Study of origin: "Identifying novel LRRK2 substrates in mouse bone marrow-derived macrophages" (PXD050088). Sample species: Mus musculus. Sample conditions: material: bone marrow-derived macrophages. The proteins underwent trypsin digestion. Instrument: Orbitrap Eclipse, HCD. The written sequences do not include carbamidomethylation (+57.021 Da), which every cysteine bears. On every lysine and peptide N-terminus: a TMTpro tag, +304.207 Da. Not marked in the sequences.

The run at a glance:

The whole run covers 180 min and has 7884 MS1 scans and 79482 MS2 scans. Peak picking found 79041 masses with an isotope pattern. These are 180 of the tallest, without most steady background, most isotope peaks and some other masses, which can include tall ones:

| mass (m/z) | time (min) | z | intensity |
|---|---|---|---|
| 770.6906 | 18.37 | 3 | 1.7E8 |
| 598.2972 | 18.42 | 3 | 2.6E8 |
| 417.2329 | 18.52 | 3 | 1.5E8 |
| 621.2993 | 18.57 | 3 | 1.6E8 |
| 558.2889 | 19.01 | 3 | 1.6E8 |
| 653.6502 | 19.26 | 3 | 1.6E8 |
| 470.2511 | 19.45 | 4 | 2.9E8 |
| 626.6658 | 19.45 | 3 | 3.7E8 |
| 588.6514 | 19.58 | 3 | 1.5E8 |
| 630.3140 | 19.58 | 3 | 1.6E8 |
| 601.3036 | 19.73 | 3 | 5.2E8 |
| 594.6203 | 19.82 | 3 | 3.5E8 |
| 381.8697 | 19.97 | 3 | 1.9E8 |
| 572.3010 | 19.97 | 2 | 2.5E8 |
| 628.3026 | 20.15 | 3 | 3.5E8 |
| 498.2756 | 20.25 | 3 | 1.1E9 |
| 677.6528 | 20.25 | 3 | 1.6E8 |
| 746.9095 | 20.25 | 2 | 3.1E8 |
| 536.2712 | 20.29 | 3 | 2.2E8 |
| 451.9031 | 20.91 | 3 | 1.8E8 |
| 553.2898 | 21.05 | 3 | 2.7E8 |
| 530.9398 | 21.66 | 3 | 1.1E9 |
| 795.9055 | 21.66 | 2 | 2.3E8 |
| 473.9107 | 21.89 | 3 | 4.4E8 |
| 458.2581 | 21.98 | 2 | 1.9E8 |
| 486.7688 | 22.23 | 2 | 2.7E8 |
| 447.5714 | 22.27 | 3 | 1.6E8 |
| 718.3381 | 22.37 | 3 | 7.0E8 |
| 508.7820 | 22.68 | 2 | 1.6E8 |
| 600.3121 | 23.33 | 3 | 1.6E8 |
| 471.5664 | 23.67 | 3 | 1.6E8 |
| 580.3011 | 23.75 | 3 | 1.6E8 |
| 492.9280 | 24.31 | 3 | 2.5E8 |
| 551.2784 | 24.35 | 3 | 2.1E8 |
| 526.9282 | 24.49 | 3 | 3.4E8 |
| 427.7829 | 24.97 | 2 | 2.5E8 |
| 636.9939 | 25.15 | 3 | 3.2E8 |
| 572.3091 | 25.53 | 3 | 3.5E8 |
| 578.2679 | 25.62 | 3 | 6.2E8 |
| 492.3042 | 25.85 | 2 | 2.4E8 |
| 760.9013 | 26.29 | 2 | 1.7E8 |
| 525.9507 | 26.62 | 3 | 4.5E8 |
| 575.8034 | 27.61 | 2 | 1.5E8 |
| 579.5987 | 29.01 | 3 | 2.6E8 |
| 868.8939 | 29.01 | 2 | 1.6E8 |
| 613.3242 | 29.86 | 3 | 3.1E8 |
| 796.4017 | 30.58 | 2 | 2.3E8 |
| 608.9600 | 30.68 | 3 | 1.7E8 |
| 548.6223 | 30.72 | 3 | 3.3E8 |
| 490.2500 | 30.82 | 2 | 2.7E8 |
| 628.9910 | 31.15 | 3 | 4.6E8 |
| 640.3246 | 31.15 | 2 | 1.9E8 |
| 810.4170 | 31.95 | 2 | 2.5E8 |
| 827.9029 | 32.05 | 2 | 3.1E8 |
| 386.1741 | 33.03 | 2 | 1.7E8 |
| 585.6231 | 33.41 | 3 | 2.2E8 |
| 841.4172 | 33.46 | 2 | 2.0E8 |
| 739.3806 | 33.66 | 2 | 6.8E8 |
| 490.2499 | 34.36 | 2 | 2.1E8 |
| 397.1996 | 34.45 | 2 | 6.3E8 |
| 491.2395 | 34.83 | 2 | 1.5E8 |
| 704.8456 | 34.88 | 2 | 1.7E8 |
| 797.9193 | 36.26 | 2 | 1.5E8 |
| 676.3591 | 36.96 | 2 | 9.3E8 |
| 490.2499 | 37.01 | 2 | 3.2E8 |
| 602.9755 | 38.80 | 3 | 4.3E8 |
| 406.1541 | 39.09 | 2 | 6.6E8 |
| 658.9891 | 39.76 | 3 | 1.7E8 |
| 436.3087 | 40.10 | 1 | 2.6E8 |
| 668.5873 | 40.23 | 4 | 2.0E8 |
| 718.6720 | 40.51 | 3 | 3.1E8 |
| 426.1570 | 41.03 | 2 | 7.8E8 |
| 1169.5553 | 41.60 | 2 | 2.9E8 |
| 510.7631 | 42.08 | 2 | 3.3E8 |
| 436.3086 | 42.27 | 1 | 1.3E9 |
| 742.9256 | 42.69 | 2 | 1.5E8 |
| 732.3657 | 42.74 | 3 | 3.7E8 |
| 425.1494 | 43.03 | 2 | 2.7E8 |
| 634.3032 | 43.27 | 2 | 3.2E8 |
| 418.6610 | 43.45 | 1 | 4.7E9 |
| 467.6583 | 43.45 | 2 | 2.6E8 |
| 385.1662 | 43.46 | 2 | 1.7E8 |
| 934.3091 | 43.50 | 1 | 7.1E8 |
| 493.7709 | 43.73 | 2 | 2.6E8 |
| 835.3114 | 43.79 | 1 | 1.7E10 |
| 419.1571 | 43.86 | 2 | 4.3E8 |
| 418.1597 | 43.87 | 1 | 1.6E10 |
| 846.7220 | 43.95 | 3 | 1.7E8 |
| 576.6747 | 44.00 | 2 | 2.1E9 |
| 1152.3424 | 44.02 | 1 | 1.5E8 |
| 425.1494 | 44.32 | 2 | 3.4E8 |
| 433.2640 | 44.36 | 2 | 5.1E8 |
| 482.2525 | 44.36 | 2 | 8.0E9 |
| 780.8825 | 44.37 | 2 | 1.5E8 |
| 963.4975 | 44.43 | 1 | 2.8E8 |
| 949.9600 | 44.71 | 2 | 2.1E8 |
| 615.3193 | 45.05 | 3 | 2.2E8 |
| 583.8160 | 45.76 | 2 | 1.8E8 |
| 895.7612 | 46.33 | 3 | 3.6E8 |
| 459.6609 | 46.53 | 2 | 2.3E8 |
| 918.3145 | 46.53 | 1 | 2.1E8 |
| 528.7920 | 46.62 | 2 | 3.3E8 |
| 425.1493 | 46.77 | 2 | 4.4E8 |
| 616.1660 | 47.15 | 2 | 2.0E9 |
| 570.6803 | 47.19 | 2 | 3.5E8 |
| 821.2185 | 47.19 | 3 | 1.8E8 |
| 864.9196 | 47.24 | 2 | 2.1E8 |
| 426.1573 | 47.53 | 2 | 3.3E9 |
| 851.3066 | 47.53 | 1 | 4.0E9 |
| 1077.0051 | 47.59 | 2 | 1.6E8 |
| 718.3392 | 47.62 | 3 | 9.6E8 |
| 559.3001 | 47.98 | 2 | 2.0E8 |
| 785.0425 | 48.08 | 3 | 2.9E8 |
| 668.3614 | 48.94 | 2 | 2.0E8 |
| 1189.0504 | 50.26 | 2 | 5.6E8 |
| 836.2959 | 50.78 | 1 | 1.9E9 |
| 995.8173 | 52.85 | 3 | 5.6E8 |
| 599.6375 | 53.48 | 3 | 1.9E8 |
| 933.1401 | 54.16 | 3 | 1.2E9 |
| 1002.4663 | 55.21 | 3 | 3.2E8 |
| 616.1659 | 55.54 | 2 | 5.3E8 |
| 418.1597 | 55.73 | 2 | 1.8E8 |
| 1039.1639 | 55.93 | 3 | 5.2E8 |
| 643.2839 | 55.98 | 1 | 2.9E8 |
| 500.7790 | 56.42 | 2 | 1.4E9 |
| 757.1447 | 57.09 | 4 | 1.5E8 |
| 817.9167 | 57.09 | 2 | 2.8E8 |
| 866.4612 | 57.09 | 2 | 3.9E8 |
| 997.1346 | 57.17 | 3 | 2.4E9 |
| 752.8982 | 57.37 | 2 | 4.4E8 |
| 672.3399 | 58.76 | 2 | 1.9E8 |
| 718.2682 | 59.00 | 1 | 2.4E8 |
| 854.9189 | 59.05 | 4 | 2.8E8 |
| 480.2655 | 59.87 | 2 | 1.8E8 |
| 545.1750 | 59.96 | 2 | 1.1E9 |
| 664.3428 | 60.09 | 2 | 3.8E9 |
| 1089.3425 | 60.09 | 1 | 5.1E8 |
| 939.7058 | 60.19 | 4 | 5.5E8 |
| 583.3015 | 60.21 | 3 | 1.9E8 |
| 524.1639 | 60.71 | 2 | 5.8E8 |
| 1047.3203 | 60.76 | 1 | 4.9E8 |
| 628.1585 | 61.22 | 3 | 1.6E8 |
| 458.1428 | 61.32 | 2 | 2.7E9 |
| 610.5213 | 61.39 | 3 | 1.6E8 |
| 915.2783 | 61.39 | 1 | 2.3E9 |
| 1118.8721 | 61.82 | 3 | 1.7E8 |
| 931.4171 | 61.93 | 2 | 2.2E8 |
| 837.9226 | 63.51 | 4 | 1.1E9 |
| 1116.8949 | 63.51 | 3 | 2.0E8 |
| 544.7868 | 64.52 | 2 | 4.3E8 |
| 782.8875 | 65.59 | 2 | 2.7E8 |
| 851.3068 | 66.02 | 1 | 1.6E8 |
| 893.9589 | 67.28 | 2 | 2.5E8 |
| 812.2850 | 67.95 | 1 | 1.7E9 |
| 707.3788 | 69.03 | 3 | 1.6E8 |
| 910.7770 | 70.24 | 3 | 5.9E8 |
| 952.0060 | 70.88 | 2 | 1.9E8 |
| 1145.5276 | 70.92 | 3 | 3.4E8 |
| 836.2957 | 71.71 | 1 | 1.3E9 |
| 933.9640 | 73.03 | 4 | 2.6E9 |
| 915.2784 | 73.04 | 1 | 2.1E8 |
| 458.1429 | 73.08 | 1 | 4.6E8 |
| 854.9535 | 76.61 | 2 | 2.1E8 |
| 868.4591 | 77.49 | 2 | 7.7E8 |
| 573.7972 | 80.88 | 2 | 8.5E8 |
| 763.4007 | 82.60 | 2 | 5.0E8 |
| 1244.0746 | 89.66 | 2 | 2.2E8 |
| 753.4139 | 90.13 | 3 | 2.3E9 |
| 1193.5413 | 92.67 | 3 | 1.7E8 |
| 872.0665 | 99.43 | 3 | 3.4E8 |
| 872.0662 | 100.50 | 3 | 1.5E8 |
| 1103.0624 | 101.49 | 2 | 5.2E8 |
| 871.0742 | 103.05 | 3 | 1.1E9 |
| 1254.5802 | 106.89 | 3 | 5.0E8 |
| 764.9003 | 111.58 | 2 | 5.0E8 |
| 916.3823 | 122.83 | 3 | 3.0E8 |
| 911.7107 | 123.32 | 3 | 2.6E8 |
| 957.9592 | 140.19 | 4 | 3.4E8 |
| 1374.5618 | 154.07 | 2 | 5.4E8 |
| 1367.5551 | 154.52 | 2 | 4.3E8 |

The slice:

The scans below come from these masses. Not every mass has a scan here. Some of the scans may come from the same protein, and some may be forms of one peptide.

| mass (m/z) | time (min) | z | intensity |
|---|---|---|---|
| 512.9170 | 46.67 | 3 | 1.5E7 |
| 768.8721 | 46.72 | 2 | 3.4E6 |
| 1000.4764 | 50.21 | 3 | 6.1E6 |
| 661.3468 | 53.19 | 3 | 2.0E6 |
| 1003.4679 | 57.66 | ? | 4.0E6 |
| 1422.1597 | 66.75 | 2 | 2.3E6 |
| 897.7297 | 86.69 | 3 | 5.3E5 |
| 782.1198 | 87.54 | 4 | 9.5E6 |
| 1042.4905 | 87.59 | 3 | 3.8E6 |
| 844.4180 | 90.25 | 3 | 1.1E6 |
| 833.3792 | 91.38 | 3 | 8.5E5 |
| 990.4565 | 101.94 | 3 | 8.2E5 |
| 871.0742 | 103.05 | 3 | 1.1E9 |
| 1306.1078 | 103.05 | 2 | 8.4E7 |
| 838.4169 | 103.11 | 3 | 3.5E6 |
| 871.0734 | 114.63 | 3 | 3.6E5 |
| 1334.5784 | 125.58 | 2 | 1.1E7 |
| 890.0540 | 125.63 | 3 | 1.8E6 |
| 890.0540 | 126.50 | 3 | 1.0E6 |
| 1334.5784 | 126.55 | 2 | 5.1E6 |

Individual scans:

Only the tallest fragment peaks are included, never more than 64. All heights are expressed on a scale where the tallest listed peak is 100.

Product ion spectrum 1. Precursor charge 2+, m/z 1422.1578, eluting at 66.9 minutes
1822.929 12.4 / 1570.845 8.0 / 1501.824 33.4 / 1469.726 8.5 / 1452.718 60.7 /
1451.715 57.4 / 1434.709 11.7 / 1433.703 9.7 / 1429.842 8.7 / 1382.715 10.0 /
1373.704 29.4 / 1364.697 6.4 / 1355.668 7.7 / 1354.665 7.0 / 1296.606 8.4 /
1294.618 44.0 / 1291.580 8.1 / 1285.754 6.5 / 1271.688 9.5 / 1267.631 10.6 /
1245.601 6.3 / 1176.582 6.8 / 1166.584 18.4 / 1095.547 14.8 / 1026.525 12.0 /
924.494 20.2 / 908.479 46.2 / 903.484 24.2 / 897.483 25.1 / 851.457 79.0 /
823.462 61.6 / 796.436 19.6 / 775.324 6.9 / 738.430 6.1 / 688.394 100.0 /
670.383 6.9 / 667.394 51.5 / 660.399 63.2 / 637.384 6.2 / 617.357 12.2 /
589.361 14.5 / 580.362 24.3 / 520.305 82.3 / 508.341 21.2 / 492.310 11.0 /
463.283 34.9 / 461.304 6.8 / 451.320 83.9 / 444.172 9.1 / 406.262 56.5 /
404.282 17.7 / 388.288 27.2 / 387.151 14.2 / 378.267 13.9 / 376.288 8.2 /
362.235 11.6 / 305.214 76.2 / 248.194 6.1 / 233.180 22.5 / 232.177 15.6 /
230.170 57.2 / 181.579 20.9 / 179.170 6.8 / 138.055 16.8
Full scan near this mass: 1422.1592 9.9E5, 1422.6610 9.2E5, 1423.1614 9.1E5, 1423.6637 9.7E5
Fragment matches:
m/z 451.320: y1 +K
m/z 580.362: y2 +E
m/z 667.394: y3 +S
m/z 796.436: y4 +E
m/z 897.483: y5 +T
m/z 1026.525: y6 +E
m/z 406.262: b1 +T
m/z 463.283: b2 +G
m/z 520.305: b3 +G
m/z 617.357: b4 +P
m/z 688.394: b5 +A
m/z 851.457: b6 +Y
m/z 908.479: b7 +G
m/z 1294.618: b11
m/z 1095.547: y7-H3PO4
m/z 1166.584: y8-H3PO4
m/z 1267.631: y9-H3PO4
m/z 1354.665: y10-H3PO4
m/z 1451.715: y11-H3PO4
m/z 670.383: b5-H2O
m/z 378.267: a1
m/z 492.310: a3
m/z 589.361: a4
m/z 660.399: a5
m/z 823.462: a6
m/z 387.151: internal-PSSD
m/z 305.214: tag ion
m/z 1355.668: y10-H3PO4 M+1
m/z 1452.718: y11-H3PO4 M+1
Candidate: TGGPAYGPSSDPSTAS[Phospho]ETESEK (very high)

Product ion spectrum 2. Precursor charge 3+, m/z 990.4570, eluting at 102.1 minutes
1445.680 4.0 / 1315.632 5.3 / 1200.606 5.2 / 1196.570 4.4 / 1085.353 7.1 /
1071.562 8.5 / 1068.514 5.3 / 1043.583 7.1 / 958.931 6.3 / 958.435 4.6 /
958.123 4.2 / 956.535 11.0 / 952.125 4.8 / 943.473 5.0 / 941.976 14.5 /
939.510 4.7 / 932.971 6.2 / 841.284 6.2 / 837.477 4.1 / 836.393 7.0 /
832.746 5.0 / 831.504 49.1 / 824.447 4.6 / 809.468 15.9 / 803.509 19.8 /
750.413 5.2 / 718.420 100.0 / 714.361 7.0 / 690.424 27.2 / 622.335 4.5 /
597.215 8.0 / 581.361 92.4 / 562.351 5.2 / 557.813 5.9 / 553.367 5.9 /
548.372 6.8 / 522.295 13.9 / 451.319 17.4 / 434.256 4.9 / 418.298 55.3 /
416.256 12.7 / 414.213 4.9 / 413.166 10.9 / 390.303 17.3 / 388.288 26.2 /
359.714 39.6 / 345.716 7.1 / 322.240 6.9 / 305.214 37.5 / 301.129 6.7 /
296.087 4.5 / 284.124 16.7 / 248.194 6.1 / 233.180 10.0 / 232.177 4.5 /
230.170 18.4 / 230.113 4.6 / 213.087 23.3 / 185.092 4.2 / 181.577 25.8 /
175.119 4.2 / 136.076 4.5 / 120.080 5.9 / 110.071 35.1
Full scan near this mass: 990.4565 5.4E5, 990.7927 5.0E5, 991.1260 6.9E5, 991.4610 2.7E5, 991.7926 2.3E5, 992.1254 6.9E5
Fragment matches:
m/z 809.468: y4
m/z 956.535: y5 +F
m/z 1071.562: y6 +D
m/z 1200.606: y7 +E
m/z 1315.632: y8 +D
m/z 418.298: b1 +I
m/z 581.361: b2 +Y
m/z 718.420: b3 +H
m/z 359.714: b3^2+
m/z 831.504: b4 +L
m/z 416.256: b4^2+
m/z 1043.583: b6 +PD
m/z 522.295: b6^2+
m/z 557.813: b7^2+ +A
m/z 622.335: b8^2+ +E
m/z 230.113: y2-H2O
m/z 939.510: y5-NH3
m/z 714.361: b10-H3PO4^2+
m/z 836.393: b12-H3PO4^2+
m/z 958.435: b14-H3PO4^2+
m/z 390.303: a1
m/z 553.367: a2
m/z 690.424: a3
m/z 803.509: a4
m/z 185.092: internal-PD-CO
m/z 213.087: internal-PD
m/z 284.124: internal-PDA
m/z 301.129: internal-YH
m/z 413.166: internal-PDAE
m/z 414.213: internal-YHL
m/z 562.351: internal-KE
m/z 824.447: internal-EDFK
m/z 837.477: internal-FKEQ
m/z 110.071: H immonium
m/z 120.080: F immonium
m/z 136.076: Y immonium
m/z 305.214: tag ion
m/z 958.931: b14-H3PO4^2+ M+1
Candidate: IYHLPDAES[Phospho]DEDEDFKEQT (very high)

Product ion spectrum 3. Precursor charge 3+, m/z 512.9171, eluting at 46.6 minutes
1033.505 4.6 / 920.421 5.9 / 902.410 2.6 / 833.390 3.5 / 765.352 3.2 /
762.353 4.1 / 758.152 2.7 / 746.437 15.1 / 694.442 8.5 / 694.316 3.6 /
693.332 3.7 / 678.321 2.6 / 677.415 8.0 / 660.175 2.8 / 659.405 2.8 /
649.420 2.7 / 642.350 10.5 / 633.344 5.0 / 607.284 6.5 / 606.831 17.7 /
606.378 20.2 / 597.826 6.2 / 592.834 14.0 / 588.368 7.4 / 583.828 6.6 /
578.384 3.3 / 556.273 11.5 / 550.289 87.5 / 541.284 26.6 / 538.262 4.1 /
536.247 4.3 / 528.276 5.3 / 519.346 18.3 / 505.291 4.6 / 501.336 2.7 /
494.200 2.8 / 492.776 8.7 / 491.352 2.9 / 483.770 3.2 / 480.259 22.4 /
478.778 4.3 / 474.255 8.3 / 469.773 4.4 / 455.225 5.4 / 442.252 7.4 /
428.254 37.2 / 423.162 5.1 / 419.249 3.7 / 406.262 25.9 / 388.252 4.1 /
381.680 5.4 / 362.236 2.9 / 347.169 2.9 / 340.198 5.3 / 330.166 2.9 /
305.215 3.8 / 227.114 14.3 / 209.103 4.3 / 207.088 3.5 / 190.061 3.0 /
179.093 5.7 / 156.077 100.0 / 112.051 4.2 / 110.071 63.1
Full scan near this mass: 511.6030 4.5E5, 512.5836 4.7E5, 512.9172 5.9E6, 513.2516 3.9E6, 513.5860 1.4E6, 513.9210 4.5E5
Fragment matches:
m/z 156.077: y1 +H
m/z 227.114: y2 +A
m/z 340.198: y3 +L
m/z 455.225: y4 +D
m/z 556.273: y5 +T
m/z 693.332: y6 +H
m/z 347.169: y6^2+
m/z 406.262: b1 +T
m/z 519.346: b2 +L
m/z 606.378: b3 +S
m/z 677.415: b4 +A
m/z 209.103: y2-H2O
m/z 538.262: y5-H2O
m/z 762.353: y7-H3PO4
m/z 381.680: y7-H3PO4^2+
m/z 833.390: y8-H3PO4
m/z 920.421: y9-H3PO4
m/z 1033.505: y10-H3PO4
m/z 501.336: b2-H2O
m/z 588.368: b3-H2O
m/z 659.405: b4-H2O
m/z 746.437: b5-H3PO4
m/z 442.252: b6-H3PO4^2+
m/z 492.776: b7-H3PO4^2+
m/z 550.289: b8-H3PO4^2+
m/z 606.831: b9-H3PO4^2+
m/z 642.350: b10-H3PO4^2+
m/z 491.352: a2
m/z 578.384: a3
m/z 649.420: a4
m/z 480.259: p-H3PO4^3+
m/z 330.166: internal-TDL
m/z 110.071: H immonium
m/z 305.215: tag ion
Candidate: TLSAS[Phospho]HTDLAH (very high)

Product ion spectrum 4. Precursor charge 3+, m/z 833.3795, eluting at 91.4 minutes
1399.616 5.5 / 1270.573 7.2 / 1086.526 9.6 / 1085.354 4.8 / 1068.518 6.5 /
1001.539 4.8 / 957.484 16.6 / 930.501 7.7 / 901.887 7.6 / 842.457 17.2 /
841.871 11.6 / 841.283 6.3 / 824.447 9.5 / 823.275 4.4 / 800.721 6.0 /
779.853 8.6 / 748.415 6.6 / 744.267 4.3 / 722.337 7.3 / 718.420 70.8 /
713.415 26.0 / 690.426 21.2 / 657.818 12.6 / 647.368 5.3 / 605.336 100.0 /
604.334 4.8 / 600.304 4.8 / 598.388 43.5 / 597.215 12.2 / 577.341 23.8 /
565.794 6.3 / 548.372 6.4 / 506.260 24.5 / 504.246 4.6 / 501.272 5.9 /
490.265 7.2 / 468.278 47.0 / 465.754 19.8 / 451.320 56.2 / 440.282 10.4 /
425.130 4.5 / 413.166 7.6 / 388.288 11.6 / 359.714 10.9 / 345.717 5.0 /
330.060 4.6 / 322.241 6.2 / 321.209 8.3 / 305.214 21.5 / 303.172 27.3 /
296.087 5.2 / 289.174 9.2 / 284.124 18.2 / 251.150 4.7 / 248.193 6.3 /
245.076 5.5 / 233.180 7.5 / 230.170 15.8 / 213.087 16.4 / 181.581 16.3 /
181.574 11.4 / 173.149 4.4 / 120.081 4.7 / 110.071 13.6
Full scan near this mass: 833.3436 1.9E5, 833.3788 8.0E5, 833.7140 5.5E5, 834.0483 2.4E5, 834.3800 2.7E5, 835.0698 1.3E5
Fragment matches:
m/z 451.320: y1 +K
m/z 598.388: y2 +F
m/z 713.415: y3 +D
m/z 842.457: y4 +E
m/z 957.484: y5 +D
m/z 1086.526: y6 +E
m/z 468.278: b1 +Y
m/z 605.336: b2 +H
m/z 303.172: b2^2+
m/z 718.420: b3 +L
m/z 359.714: b3^2+
m/z 930.501: b5 +PD
m/z 465.754: b5^2+
m/z 1001.539: b6 +A
m/z 501.272: b6^2+
m/z 565.794: b7^2+ +E
m/z 824.447: y4-H2O
m/z 1068.518: y6-H2O
m/z 1270.573: y8-H3PO4
m/z 1399.616: y9-H3PO4
m/z 841.871: y12-H3PO4^2+
m/z 600.304: b8-H3PO4^2+
m/z 657.818: b9-H3PO4^2+
m/z 722.337: b10-H3PO4^2+
m/z 779.853: b11-H3PO4^2+
m/z 901.887: b13-H3PO4^2+
m/z 440.282: a1
m/z 577.341: a2
m/z 690.426: a3
m/z 800.721: p-H3PO4^3+
m/z 213.087: internal-PD
m/z 245.076: internal-DE
m/z 251.150: internal-HL
m/z 284.124: internal-PDA
m/z 413.166: internal-PDAE
m/z 110.071: H immonium
m/z 120.081: F immonium
m/z 305.214: tag ion
Candidate: YHLPDAES[Phospho]DEDEDFK (very high)

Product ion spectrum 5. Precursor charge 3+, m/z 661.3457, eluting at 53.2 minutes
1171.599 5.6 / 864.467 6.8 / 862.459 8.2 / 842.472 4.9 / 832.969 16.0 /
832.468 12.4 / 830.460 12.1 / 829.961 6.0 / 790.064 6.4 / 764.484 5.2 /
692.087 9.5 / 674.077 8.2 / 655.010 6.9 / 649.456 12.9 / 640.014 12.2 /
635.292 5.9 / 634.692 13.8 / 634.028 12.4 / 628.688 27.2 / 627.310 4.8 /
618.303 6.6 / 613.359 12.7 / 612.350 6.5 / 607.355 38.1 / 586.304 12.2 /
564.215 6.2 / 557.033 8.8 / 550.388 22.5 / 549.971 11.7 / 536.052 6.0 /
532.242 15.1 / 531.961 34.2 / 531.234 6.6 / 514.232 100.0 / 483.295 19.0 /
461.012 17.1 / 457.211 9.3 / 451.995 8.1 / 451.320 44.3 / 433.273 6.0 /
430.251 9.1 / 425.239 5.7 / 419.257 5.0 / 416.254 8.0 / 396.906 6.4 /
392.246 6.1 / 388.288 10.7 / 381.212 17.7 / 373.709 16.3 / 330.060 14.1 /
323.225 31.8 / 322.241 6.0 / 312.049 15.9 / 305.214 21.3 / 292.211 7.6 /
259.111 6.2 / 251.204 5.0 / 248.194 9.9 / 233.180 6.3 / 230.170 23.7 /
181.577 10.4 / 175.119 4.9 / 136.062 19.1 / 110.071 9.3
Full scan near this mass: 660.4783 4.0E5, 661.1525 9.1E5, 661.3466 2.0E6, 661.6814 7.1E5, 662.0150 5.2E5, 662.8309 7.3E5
Fragment matches:
m/z 451.320: y1 +K
m/z 550.388: y2 +V
m/z 649.456: y3 +V
m/z 764.484: y4 +D
m/z 392.246: b1 +S
m/z 373.709: b4-H3PO4^2+
m/z 430.251: b5-H3PO4^2+
m/z 618.303: b8-H3PO4^2+
m/z 628.688: p-H3PO4^3+
m/z 640.014: p-CH4SO^3+
m/z 305.214: tag ion
Candidate: SRES[Phospho]LNM[Oxidation]DVVK (very high)

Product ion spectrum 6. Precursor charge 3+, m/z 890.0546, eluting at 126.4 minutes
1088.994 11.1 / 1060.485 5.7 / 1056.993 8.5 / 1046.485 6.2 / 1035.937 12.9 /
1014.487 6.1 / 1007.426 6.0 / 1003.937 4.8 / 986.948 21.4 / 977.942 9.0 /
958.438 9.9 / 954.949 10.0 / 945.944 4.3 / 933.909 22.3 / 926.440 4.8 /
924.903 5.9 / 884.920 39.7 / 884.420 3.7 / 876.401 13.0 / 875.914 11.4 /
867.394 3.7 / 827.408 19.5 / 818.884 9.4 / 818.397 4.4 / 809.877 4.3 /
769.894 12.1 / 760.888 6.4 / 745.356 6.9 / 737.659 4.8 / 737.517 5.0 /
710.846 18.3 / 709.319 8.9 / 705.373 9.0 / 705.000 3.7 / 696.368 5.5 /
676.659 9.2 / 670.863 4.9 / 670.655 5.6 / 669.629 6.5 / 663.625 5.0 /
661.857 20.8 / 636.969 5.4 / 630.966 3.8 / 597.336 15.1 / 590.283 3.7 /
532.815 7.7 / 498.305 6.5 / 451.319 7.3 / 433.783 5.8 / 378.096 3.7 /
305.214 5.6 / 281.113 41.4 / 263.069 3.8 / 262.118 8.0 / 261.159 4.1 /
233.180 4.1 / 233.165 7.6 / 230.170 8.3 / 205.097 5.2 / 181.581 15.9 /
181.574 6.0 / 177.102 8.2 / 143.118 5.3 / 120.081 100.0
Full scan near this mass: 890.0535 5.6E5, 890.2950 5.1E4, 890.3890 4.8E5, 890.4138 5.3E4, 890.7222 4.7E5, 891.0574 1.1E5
Fragment matches:
m/z 281.113: y2 +FD
m/z 737.517: b1 +K
m/z 433.783: b2^2+ +E
m/z 498.305: b3^2+ +E
m/z 710.846: b6^2+ +S[Phospho]EE
m/z 818.884: b8^2+ +SE
m/z 876.401: b9^2+ +D
m/z 933.909: b10^2+ +D
m/z 1007.426: b11^2+ +M[Oxidation]
m/z 1035.937: b12^2+ +G
m/z 532.815: b4-H3PO4^2+
m/z 597.336: b5-H3PO4^2+
m/z 661.857: b6-H3PO4^2+
m/z 705.373: b7-H3PO4^2+
m/z 745.356: b7-H2O^2+
m/z 769.894: b8-H3PO4^2+
m/z 809.877: b8-H2O^2+
m/z 827.408: b9-H3PO4^2+
m/z 867.394: b9-H2O^2+
m/z 884.920: b10-H3PO4^2+
m/z 924.903: b10-H2O^2+
m/z 958.438: b11-H3PO4^2+
m/z 986.948: b12-H3PO4^2+
m/z 1060.485: b13-H3PO4^2+
m/z 1088.994: b14-H3PO4^2+
m/z 177.102: internal-GF-CO
m/z 205.097: internal-GF
m/z 233.165: internal-LF-CO
m/z 261.159: internal-LF
m/z 262.118: internal-GFG
m/z 263.069: internal-DM[Oxidation]
m/z 378.096: internal-DDM[Oxidation]
m/z 120.081: F immonium
m/z 305.214: tag ion
Candidate: KEES[Phospho]EESEDDM[Oxidation]GFGLFD (very high)

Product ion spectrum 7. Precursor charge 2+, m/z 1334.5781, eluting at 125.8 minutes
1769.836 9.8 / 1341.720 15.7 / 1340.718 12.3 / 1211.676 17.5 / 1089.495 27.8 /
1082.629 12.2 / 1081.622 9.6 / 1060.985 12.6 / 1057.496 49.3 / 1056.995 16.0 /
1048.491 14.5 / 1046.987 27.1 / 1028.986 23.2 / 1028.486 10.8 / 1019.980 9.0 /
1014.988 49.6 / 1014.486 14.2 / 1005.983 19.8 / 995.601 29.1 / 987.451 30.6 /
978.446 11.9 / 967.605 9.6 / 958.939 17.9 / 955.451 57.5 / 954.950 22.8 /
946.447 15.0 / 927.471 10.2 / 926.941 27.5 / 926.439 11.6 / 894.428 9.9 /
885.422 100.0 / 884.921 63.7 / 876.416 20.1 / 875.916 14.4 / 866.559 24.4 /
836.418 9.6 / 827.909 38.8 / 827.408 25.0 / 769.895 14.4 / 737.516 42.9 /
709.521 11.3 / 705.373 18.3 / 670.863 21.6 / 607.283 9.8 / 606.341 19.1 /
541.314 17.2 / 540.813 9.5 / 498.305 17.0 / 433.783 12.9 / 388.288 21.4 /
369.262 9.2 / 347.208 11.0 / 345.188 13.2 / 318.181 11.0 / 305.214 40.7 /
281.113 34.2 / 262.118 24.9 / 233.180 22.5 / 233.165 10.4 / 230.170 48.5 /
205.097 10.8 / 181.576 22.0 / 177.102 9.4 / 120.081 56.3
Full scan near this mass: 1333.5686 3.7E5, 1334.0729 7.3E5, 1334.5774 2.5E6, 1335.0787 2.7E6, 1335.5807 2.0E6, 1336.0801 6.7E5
Fragment matches:
m/z 281.113: y2 +FD
m/z 737.516: b1 +K
m/z 866.559: b2 +E
m/z 995.601: b3 +E
m/z 1082.629: b4 +S
m/z 1211.676: b5 +E
m/z 1340.718: b6 +E
m/z 769.895: b8-H3PO4^2+
m/z 827.408: b9-H3PO4^2+
m/z 884.921: b10-H3PO4^2+
m/z 709.521: a1
m/z 967.605: a3
m/z 262.118: internal-GFG
m/z 318.181: internal-FGL
m/z 120.081: F immonium
m/z 305.214: tag ion
m/z 827.909: b9-H3PO4^2+ M+1
m/z 885.422: b10-H3PO4^2+ M+1
m/z 1341.720: b6 M+1
Candidate: KEESEES[Phospho]EDDM[Oxidation]GFGLFD (very high)

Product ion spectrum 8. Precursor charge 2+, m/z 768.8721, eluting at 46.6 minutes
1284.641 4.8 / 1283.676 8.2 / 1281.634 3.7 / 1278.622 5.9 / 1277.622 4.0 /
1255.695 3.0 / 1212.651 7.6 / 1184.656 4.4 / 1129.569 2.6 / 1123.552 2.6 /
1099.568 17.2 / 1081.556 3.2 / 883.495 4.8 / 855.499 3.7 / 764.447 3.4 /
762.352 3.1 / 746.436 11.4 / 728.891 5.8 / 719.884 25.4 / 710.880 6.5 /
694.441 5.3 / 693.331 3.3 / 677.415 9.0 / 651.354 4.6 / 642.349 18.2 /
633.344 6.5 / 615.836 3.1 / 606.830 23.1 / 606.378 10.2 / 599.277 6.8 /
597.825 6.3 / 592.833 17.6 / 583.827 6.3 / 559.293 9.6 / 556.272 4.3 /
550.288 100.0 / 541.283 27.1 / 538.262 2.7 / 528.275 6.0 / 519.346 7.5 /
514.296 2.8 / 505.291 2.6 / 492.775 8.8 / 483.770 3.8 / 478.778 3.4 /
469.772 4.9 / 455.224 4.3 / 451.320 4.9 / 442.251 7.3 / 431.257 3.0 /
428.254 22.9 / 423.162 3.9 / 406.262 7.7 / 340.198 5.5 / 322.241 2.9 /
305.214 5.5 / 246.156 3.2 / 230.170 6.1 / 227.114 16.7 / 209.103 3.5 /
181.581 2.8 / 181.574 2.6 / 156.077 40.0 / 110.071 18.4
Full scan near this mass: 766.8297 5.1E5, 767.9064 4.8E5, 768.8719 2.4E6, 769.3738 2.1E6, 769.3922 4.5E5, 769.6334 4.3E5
Same neutral mass as scan 3, in a different charge state and at about the same time. The peaks in common include that scan's b3, b4, y1, y2, y3, y4, y5 and y6.
Fragment matches:
m/z 156.077: y1 +H
m/z 227.114: y2 +A
m/z 340.198: y3 +L
m/z 455.224: y4 +D
m/z 556.272: y5 +T
m/z 693.331: y6 +H
m/z 406.262: b1 +T
m/z 519.346: b2 +L
m/z 606.378: b3 +S
m/z 677.415: b4 +A
m/z 599.277: b8^2+
m/z 209.103: y2-H2O
m/z 538.262: y5-H2O
m/z 762.352: y7-H3PO4
m/z 746.436: b5-H3PO4
m/z 883.495: b6-H3PO4
m/z 442.251: b6-H3PO4^2+
m/z 492.775: b7-H3PO4^2+
m/z 1099.568: b8-H3PO4
m/z 550.288: b8-H3PO4^2+
m/z 1212.651: b9-H3PO4
m/z 606.830: b9-H3PO4^2+
m/z 642.349: b10-H3PO4^2+
m/z 719.884: p-H3PO4^2+
m/z 110.071: H immonium
m/z 305.214: tag ion
Candidate: TLSAS[Phospho]HTDLAH (very high)

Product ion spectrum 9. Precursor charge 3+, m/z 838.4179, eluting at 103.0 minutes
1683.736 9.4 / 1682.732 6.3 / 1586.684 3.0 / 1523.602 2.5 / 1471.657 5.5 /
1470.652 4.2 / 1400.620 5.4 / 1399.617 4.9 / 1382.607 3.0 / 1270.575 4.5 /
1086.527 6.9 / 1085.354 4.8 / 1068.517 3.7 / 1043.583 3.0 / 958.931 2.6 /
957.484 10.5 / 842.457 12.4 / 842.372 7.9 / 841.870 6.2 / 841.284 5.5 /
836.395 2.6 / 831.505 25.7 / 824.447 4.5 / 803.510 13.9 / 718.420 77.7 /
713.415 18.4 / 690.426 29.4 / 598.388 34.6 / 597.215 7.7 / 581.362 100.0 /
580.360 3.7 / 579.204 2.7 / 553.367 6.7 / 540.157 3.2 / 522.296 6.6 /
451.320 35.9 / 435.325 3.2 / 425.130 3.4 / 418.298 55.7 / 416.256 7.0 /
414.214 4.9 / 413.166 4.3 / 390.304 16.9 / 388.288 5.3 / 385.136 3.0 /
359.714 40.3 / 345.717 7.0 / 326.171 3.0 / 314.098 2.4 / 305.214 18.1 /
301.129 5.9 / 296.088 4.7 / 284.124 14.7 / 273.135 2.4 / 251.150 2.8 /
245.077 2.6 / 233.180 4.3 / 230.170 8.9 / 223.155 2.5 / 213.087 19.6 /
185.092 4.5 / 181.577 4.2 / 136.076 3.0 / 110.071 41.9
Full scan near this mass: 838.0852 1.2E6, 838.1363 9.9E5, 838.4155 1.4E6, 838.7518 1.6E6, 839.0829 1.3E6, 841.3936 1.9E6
Relative to scan 4, this peptide measures about 15.12 Da heavier. Recurring here: scan 4's y1, y2, y3, y4, y5 and y6.
Fragment matches:
m/z 451.320: y1 +K
m/z 598.388: y2 +F
m/z 713.415: y3 +D
m/z 842.457: y4 +E
m/z 957.484: y5 +D
m/z 1086.527: y6 +E
m/z 1270.575: y8 +S[Dehydrated]D
m/z 1399.617: y9 +E
m/z 1470.652: y10 +A
m/z 1682.732: y12 +PD
m/z 841.870: y12^2+
m/z 418.298: b1 +I
m/z 581.362: b2 +Y
m/z 718.420: b3 +H
m/z 359.714: b3^2+
m/z 831.505: b4 +L
m/z 416.256: b4^2+
m/z 1043.583: b6 +PD
m/z 522.296: b6^2+
m/z 836.395: b12^2+
m/z 824.447: y4-H2O
m/z 1068.517: y6-H2O
m/z 390.304: a1
m/z 553.367: a2
m/z 690.426: a3
m/z 803.510: a4
m/z 185.092: internal-PD-CO
m/z 213.087: internal-PD
m/z 223.155: internal-HL-CO
m/z 245.077: internal-DE
m/z 251.150: internal-HL
m/z 273.135: internal-YH-CO
m/z 284.124: internal-PDA
m/z 296.088: internal-ES[Dehydrated]D-H2O
m/z 301.129: internal-YH
m/z 314.098: internal-ES[Dehydrated]D
m/z 326.171: internal-LPD
m/z 385.136: internal-DAES[Dehydrated]
m/z 413.166: internal-PDAE
m/z 414.214: internal-YHL
m/z 597.215: internal-PDAES[Dehydrated]D
m/z 110.071: H immonium
m/z 136.076: Y immonium
m/z 305.214: tag ion
m/z 842.372: y12^2+ M+1
m/z 1400.620: y9 M+1
m/z 1471.657: y10 M+1
m/z 1683.736: y12 M+1
Candidate: IYHLPDAES[Dehydrated]DEDEDFK (high)

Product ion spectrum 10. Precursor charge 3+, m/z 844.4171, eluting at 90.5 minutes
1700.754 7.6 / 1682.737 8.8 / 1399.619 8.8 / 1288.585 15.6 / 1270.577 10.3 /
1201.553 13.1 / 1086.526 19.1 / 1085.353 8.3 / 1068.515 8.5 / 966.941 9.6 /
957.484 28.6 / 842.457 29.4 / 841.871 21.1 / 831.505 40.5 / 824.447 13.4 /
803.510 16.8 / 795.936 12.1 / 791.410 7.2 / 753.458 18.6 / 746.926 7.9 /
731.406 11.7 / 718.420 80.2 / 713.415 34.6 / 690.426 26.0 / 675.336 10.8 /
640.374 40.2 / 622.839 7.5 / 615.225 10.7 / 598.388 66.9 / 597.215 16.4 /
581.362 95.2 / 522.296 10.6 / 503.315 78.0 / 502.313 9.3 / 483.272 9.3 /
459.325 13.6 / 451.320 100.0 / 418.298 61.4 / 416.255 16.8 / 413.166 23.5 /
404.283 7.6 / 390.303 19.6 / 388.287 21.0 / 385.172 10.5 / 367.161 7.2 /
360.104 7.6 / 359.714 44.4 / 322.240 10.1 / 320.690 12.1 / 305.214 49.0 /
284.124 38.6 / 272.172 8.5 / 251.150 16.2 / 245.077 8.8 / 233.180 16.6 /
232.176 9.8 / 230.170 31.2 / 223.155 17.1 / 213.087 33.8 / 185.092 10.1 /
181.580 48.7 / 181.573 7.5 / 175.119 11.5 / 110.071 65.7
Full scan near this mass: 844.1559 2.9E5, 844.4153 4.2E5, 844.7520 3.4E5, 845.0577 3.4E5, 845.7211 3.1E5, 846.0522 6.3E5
Against scan 9, the neutral mass is about 18.00 Da heavier. Recurring here: that scan's b4^2+, b6^2+, y1, y2, y3, y4, y5 and y6. Shifted by that mass: scan 9's y8 to 1288.585, y12 to 1700.754.
Fragment matches:
m/z 451.320: y1 +K
m/z 598.388: y2 +F
m/z 713.415: y3 +D
m/z 842.457: y4 +E
m/z 957.484: y5 +D
m/z 1086.526: y6 +E
m/z 1201.553: y7 +D
m/z 1288.585: y8 +S
m/z 1700.754: y12
m/z 418.298: b1 +I
m/z 581.362: b2 +Y
m/z 718.420: b3 +H
m/z 359.714: b3^2+
m/z 831.505: b4 +L
m/z 416.255: b4^2+
m/z 522.296: b6^2+ +PD
m/z 824.447: y4-H2O
m/z 1068.515: y6-H2O
m/z 1270.577: y8-H2O
m/z 1399.619: y9-H2O
m/z 1682.737: y12-H2O
m/z 841.871: y12-H2O^2+
m/z 966.941: y14-H2O^2+
m/z 390.303: a1
m/z 690.426: a3
m/z 803.510: a4
m/z 185.092: internal-PD-CO
m/z 213.087: internal-PD
m/z 223.155: internal-HL-CO
m/z 245.077: internal-DE
m/z 251.150: internal-HL
m/z 284.124: internal-PDA
m/z 360.104: internal-DED
m/z 413.166: internal-PDAE
m/z 615.225: internal-PDAESD
m/z 110.071: H immonium
m/z 305.214: tag ion
Candidate: IYHLPDAESDEDEDFK (very high)

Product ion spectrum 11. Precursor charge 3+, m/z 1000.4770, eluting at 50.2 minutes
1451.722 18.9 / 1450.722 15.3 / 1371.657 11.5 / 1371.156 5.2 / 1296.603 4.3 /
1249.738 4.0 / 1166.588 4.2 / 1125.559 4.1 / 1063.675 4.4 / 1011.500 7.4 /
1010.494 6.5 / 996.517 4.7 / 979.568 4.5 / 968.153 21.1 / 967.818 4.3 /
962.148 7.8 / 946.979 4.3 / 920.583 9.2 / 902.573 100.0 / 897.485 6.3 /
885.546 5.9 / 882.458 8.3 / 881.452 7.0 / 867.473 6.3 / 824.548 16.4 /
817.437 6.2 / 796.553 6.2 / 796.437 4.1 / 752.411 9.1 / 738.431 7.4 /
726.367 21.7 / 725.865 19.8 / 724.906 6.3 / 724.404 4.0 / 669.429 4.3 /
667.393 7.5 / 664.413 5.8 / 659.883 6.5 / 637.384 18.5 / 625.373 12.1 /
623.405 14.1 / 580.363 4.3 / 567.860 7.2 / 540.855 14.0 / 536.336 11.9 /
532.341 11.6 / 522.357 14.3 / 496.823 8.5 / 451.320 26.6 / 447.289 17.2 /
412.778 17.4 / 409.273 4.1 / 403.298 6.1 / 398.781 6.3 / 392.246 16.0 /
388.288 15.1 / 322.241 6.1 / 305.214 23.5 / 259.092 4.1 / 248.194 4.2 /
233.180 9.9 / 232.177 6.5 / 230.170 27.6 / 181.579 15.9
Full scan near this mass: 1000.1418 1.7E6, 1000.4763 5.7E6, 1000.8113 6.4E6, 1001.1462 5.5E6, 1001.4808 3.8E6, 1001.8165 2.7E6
Relative to scan 1, the neutral mass is about 156.11 Da heavier. Shared peaks include scan 1's y1, y2, y3, y4 and y5. Moved by the same mass: that scan's b11 to 1450.722 (b12 here).
Fragment matches:
m/z 451.320: y1 +K
m/z 580.363: y2 +E
m/z 667.393: y3 +S
m/z 796.437: y4 +E
m/z 897.485: y5 +T
m/z 1450.722: b12
m/z 725.865: b12^2+
m/z 1166.588: y8-H3PO4
m/z 1451.722: y11-H3PO4
m/z 726.367: y11-H3PO4^2+
m/z 967.818: p-H3PO4^3+
m/z 305.214: tag ion
Candidate: RTGGPAYGPSSDPSTAS[Phospho]ETESEK (moderate); else RTGGPAYGPSSDPS[Phospho]TASETESEK (very low); else RTGGPAYGPSSDPST[Phospho]ASETESEK (very low)
These differ only in where the modification sits.

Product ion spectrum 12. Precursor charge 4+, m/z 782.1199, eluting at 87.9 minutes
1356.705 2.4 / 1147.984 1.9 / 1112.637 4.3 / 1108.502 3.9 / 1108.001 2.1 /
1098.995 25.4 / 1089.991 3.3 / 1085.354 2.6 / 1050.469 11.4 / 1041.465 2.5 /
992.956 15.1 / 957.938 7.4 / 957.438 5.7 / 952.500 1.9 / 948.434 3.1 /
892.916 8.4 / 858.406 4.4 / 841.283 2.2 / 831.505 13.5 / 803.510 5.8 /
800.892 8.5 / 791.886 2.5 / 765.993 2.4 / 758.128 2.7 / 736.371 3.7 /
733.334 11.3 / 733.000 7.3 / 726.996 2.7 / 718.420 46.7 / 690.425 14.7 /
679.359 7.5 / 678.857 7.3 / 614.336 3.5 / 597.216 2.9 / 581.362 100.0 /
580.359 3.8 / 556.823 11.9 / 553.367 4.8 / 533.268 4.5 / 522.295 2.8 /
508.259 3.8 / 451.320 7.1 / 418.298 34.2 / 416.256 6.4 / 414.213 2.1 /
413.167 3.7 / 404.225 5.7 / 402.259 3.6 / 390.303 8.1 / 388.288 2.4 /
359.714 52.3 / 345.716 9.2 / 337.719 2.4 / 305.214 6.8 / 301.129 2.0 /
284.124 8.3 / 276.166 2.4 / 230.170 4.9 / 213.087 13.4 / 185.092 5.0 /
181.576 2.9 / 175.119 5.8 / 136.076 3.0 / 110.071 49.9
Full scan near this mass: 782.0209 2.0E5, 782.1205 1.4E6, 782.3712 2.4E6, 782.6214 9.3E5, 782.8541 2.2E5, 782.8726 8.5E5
Against scan 2, this peptide measures about 156.10 Da heavier. Recurring here: scan 2's b1, b2, b3, b3^2+, b4, b4^2+ and b6^2+. Moved by the same mass: that scan's y5 to 1112.637 (y6 here), y7 to 1356.705 (y8 here).
Fragment matches:
m/z 175.119: y1 +R
m/z 276.166: y2 +T
m/z 404.225: y3 +Q
m/z 533.268: y4 +E
m/z 1112.637: y6 +FK
m/z 556.823: y6^2+
m/z 614.336: y7^2+ +D
m/z 1356.705: y8 +E
m/z 678.857: y8^2+
m/z 736.371: y9^2+ +D
m/z 800.892: y10^2+ +E
m/z 858.406: y11^2+ +D
m/z 1147.984: y16^2+
m/z 418.298: b1 +I
m/z 581.362: b2 +Y
m/z 718.420: b3 +H
m/z 359.714: b3^2+
m/z 831.505: b4 +L
m/z 416.256: b4^2+
m/z 522.295: b6^2+ +PD
m/z 791.886: y10-H2O^2+
m/z 892.916: y12-H3PO4^2+
m/z 957.438: y13-H3PO4^2+
m/z 992.956: y14-H3PO4^2+
m/z 1050.469: y15-H3PO4^2+
m/z 1098.995: y16-H3PO4^2+
m/z 390.303: a1
m/z 553.367: a2
m/z 690.425: a3
m/z 803.510: a4
m/z 185.092: internal-PD-CO
m/z 213.087: internal-PD
m/z 284.124: internal-PDA
m/z 301.129: internal-YH
m/z 413.167: internal-PDAE
m/z 414.213: internal-YHL
m/z 110.071: H immonium
m/z 136.076: Y immonium
m/z 305.214: tag ion
m/z 679.359: y8^2+ M+1
m/z 957.938: y13-H3PO4^2+ M+1
Candidate: IYHLPDAES[Phospho]DEDEDFKEQTR (very high)

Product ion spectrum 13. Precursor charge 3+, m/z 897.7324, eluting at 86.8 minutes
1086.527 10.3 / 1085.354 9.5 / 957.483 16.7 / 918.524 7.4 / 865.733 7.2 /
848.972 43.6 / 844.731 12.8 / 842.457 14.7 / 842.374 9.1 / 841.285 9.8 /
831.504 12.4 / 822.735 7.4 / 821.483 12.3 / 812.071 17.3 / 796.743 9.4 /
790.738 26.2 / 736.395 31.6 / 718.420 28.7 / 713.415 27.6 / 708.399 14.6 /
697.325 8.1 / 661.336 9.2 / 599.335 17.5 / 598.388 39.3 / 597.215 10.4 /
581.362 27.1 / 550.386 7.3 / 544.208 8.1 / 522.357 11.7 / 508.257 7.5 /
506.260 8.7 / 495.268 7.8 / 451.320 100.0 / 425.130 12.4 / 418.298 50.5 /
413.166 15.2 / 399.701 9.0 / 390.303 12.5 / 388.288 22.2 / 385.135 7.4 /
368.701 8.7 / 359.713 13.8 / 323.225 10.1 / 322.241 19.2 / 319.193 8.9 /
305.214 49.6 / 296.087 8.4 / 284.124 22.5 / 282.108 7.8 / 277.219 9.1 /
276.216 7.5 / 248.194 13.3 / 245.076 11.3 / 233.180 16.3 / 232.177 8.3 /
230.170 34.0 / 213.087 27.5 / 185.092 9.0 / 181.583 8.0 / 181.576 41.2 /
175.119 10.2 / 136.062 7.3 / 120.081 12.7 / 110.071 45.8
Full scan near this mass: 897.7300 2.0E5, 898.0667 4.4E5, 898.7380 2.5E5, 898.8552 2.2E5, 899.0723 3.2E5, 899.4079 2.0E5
Relative to scan 10, this peptide measures about 159.95 Da heavier. Recurring here: that scan's b1, y1, y2, y3, y4, y5 and y6.
Fragment matches:
m/z 451.320: y1 +K
m/z 598.388: y2 +F
m/z 713.415: y3 +D
m/z 842.457: y4 +E
m/z 957.483: y5 +D
m/z 1086.527: y6 +E
m/z 418.298: b1 +I
m/z 399.701: b3^2+ +Y[Phospho]H
m/z 581.362: y2-NH3
m/z 390.303: a1
m/z 284.124: internal-PDA
m/z 413.166: internal-PDAE
m/z 110.071: H immonium
m/z 120.081: F immonium
m/z 305.214: tag ion
Candidate: IY[Phospho]HLPDAES[Phospho]DEDEDFK (very high)

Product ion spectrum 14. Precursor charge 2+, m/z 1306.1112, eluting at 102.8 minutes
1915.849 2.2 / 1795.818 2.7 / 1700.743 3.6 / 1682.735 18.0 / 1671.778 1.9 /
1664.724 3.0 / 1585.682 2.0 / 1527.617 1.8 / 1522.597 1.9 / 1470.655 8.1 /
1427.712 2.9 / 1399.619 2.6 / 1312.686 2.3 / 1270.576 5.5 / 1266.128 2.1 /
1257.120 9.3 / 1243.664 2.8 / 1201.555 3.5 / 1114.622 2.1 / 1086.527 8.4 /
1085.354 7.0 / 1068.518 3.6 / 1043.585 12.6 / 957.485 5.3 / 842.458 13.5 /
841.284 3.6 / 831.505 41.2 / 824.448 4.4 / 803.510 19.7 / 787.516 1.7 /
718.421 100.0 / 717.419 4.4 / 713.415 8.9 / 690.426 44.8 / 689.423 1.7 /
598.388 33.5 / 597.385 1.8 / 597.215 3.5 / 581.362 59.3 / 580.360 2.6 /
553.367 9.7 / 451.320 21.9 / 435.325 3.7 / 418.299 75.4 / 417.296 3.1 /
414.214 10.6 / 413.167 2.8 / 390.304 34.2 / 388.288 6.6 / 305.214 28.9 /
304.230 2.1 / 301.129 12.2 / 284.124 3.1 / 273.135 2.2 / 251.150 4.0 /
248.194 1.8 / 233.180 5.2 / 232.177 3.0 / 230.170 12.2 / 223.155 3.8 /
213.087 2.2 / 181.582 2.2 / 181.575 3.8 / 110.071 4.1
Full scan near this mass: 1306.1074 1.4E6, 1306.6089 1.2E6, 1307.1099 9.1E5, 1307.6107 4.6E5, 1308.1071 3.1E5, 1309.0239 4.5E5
Compared with scan 13, this peptide measures about 79.97 Da lighter. The peaks in common include that scan's b1, y1, y2, y3, y4, y5 and y6.
Fragment matches:
m/z 451.320: y1 +K
m/z 598.388: y2 +F
m/z 713.415: y3 +D
m/z 842.458: y4 +E
m/z 957.485: y5 +D
m/z 1086.527: y6 +E
m/z 1201.555: y7 +D
m/z 418.299: b1 +I
m/z 581.362: b2 +Y
m/z 718.421: b3 +H
m/z 831.505: b4 +L
m/z 1043.585: b6 +PD
m/z 1114.622: b7 +A
m/z 1243.664: b8 +E
m/z 824.448: y4-H2O
m/z 1068.518: y6-H2O
m/z 1270.576: y8-H3PO4
m/z 1399.619: y9-H3PO4
m/z 1470.655: y10-H3PO4
m/z 1585.682: y11-H3PO4
m/z 1682.735: y12-H3PO4
m/z 1795.818: y13-H3PO4
m/z 1312.686: b9-H3PO4
m/z 1427.712: b10-H3PO4
m/z 1671.778: b12-H3PO4
m/z 1915.849: b14-H3PO4
m/z 390.304: a1
m/z 553.367: a2
m/z 690.426: a3
m/z 803.510: a4
m/z 1257.120: p-H3PO4^2+
m/z 213.087: internal-PD
m/z 223.155: internal-HL-CO
m/z 251.150: internal-HL
m/z 273.135: internal-YH-CO
m/z 284.124: internal-PDA
m/z 301.129: internal-YH
m/z 413.167: internal-PDAE
m/z 414.214: internal-YHL
m/z 110.071: H immonium
m/z 305.214: tag ion
Candidate: IYHLPDAES[Phospho]DEDEDFK (very high)

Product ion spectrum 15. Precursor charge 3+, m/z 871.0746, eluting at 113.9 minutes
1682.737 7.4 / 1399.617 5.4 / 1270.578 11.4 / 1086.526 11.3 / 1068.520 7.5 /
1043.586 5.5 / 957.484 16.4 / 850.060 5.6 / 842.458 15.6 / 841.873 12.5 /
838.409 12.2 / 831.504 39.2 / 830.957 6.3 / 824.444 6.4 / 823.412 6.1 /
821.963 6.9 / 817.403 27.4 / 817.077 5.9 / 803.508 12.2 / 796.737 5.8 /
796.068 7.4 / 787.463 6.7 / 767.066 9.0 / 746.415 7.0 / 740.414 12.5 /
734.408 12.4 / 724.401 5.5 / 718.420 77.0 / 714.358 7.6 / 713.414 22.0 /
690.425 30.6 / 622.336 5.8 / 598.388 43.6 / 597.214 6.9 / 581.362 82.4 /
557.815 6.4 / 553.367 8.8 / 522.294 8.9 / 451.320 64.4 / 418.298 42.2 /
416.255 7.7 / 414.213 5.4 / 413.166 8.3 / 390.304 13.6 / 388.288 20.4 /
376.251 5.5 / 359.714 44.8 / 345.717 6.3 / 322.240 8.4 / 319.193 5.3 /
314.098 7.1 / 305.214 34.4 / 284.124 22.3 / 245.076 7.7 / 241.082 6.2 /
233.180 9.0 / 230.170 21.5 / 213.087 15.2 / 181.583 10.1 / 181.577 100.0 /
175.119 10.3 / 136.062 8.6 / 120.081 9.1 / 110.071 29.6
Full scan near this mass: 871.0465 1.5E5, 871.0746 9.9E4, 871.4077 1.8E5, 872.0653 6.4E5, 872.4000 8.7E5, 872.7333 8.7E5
Same neutral mass as scan 14, in a different charge state, but 11 min later. Shared peaks include scan 14's b4, b6, y1, y2, y3, y4, y5 and y6.
Fragment matches:
m/z 451.320: y1 +K
m/z 598.388: y2 +F
m/z 713.414: y3 +D
m/z 842.458: y4 +E
m/z 957.484: y5 +D
m/z 1086.526: y6 +E
m/z 418.298: b1 +I
m/z 581.362: b2 +Y
m/z 718.420: b3 +H
m/z 359.714: b3^2+
m/z 831.504: b4 +L
m/z 416.255: b4^2+
m/z 1043.586: b6 +PD
m/z 522.294: b6^2+
m/z 557.815: b7^2+ +A
m/z 622.336: b8^2+ +E
m/z 824.444: y4-H2O
m/z 1068.520: y6-H2O
m/z 1270.578: y8-H3PO4
m/z 1399.617: y9-H3PO4
m/z 1682.737: y12-H3PO4
m/z 841.873: y12-H3PO4^2+
m/z 714.358: b10-H3PO4^2+
m/z 390.304: a1
m/z 553.367: a2
m/z 690.425: a3
m/z 803.508: a4
m/z 838.409: p-H3PO4^3+
m/z 213.087: internal-PD
m/z 245.076: internal-DE
m/z 284.124: internal-PDA
m/z 413.166: internal-PDAE
m/z 414.213: internal-YHL
m/z 110.071: H immonium
m/z 120.081: F immonium
m/z 305.214: tag ion
Candidate: IYHLPDAES[Phospho]DEDEDFK (very high)

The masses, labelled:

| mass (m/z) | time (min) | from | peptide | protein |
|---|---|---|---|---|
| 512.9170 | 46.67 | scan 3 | TLSAS[Phospho]HTDLAH | Klc1 |
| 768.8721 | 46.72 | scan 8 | TLSAS[Phospho]HTDLAH | Klc1 |
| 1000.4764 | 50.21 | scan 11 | RTGGPAYGPSSDPSTAS[Phospho]ETESEK (site uncertain) | Fxr2 |
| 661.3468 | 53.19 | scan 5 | SRES[Phospho]LNM[Oxidation]DVVK | Klc1 |
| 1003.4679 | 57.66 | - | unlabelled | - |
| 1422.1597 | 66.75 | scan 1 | TGGPAYGPSSDPSTAS[Phospho]ETESEK | Fxr2 |
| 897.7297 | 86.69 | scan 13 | IY[Phospho]HLPDAES[Phospho]DEDEDFK | Septin2 |
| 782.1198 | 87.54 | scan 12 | IYHLPDAES[Phospho]DEDEDFKEQTR | Septin2 |
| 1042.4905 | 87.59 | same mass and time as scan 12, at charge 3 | IYHLPDAES[Phospho]DEDEDFKEQTR | Septin2 |
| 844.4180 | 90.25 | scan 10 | IYHLPDAESDEDEDFK | Septin2 |
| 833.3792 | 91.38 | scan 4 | YHLPDAES[Phospho]DEDEDFK | Septin2 |
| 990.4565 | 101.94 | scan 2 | IYHLPDAES[Phospho]DEDEDFKEQT | Septin2 |
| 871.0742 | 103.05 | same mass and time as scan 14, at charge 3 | IYHLPDAES[Phospho]DEDEDFK | Septin2 |
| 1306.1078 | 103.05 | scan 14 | IYHLPDAES[Phospho]DEDEDFK | Septin2 |
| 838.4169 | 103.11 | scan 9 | IYHLPDAES[Dehydrated]DEDEDFK | Septin2 |
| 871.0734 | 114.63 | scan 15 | IYHLPDAES[Phospho]DEDEDFK | Septin2 |
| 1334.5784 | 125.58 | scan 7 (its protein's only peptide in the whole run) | KEESEES[Phospho]EDDM[Oxidation]GFGLFD | Rplp1 (rests on one peptide) |
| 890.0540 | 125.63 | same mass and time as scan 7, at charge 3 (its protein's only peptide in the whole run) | KEESEES[Phospho]EDDM[Oxidation]GFGLFD | Rplp1 (rests on one peptide) |
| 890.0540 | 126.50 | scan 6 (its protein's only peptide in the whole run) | KEES[Phospho]EESEDDM[Oxidation]GFGLFD | Rplp1 (rests on one peptide) |
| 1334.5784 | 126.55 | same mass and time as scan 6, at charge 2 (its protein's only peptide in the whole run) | KEES[Phospho]EESEDDM[Oxidation]GFGLFD | Rplp1 (rests on one peptide) |

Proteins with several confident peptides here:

- Scans 1 and 11: 2 peptides of RNA-binding protein FXR2 (Fxr2, Q9WVR4). These scans cover residues 439-461 of its 673 residues.
- Scans 2, 4, 9, 10, 12, 13, 14 and 15: 4 peptides of Septin-2 (Septin2, P42208). These scans cover residues 210-229 of its 361 residues.
- Scans 3, 5 and 8: 2 peptides of Kinesin light chain (Klc1, A0A5F8MPZ2). These scans cover residues 521-531 and 627-637 of its 637 residues.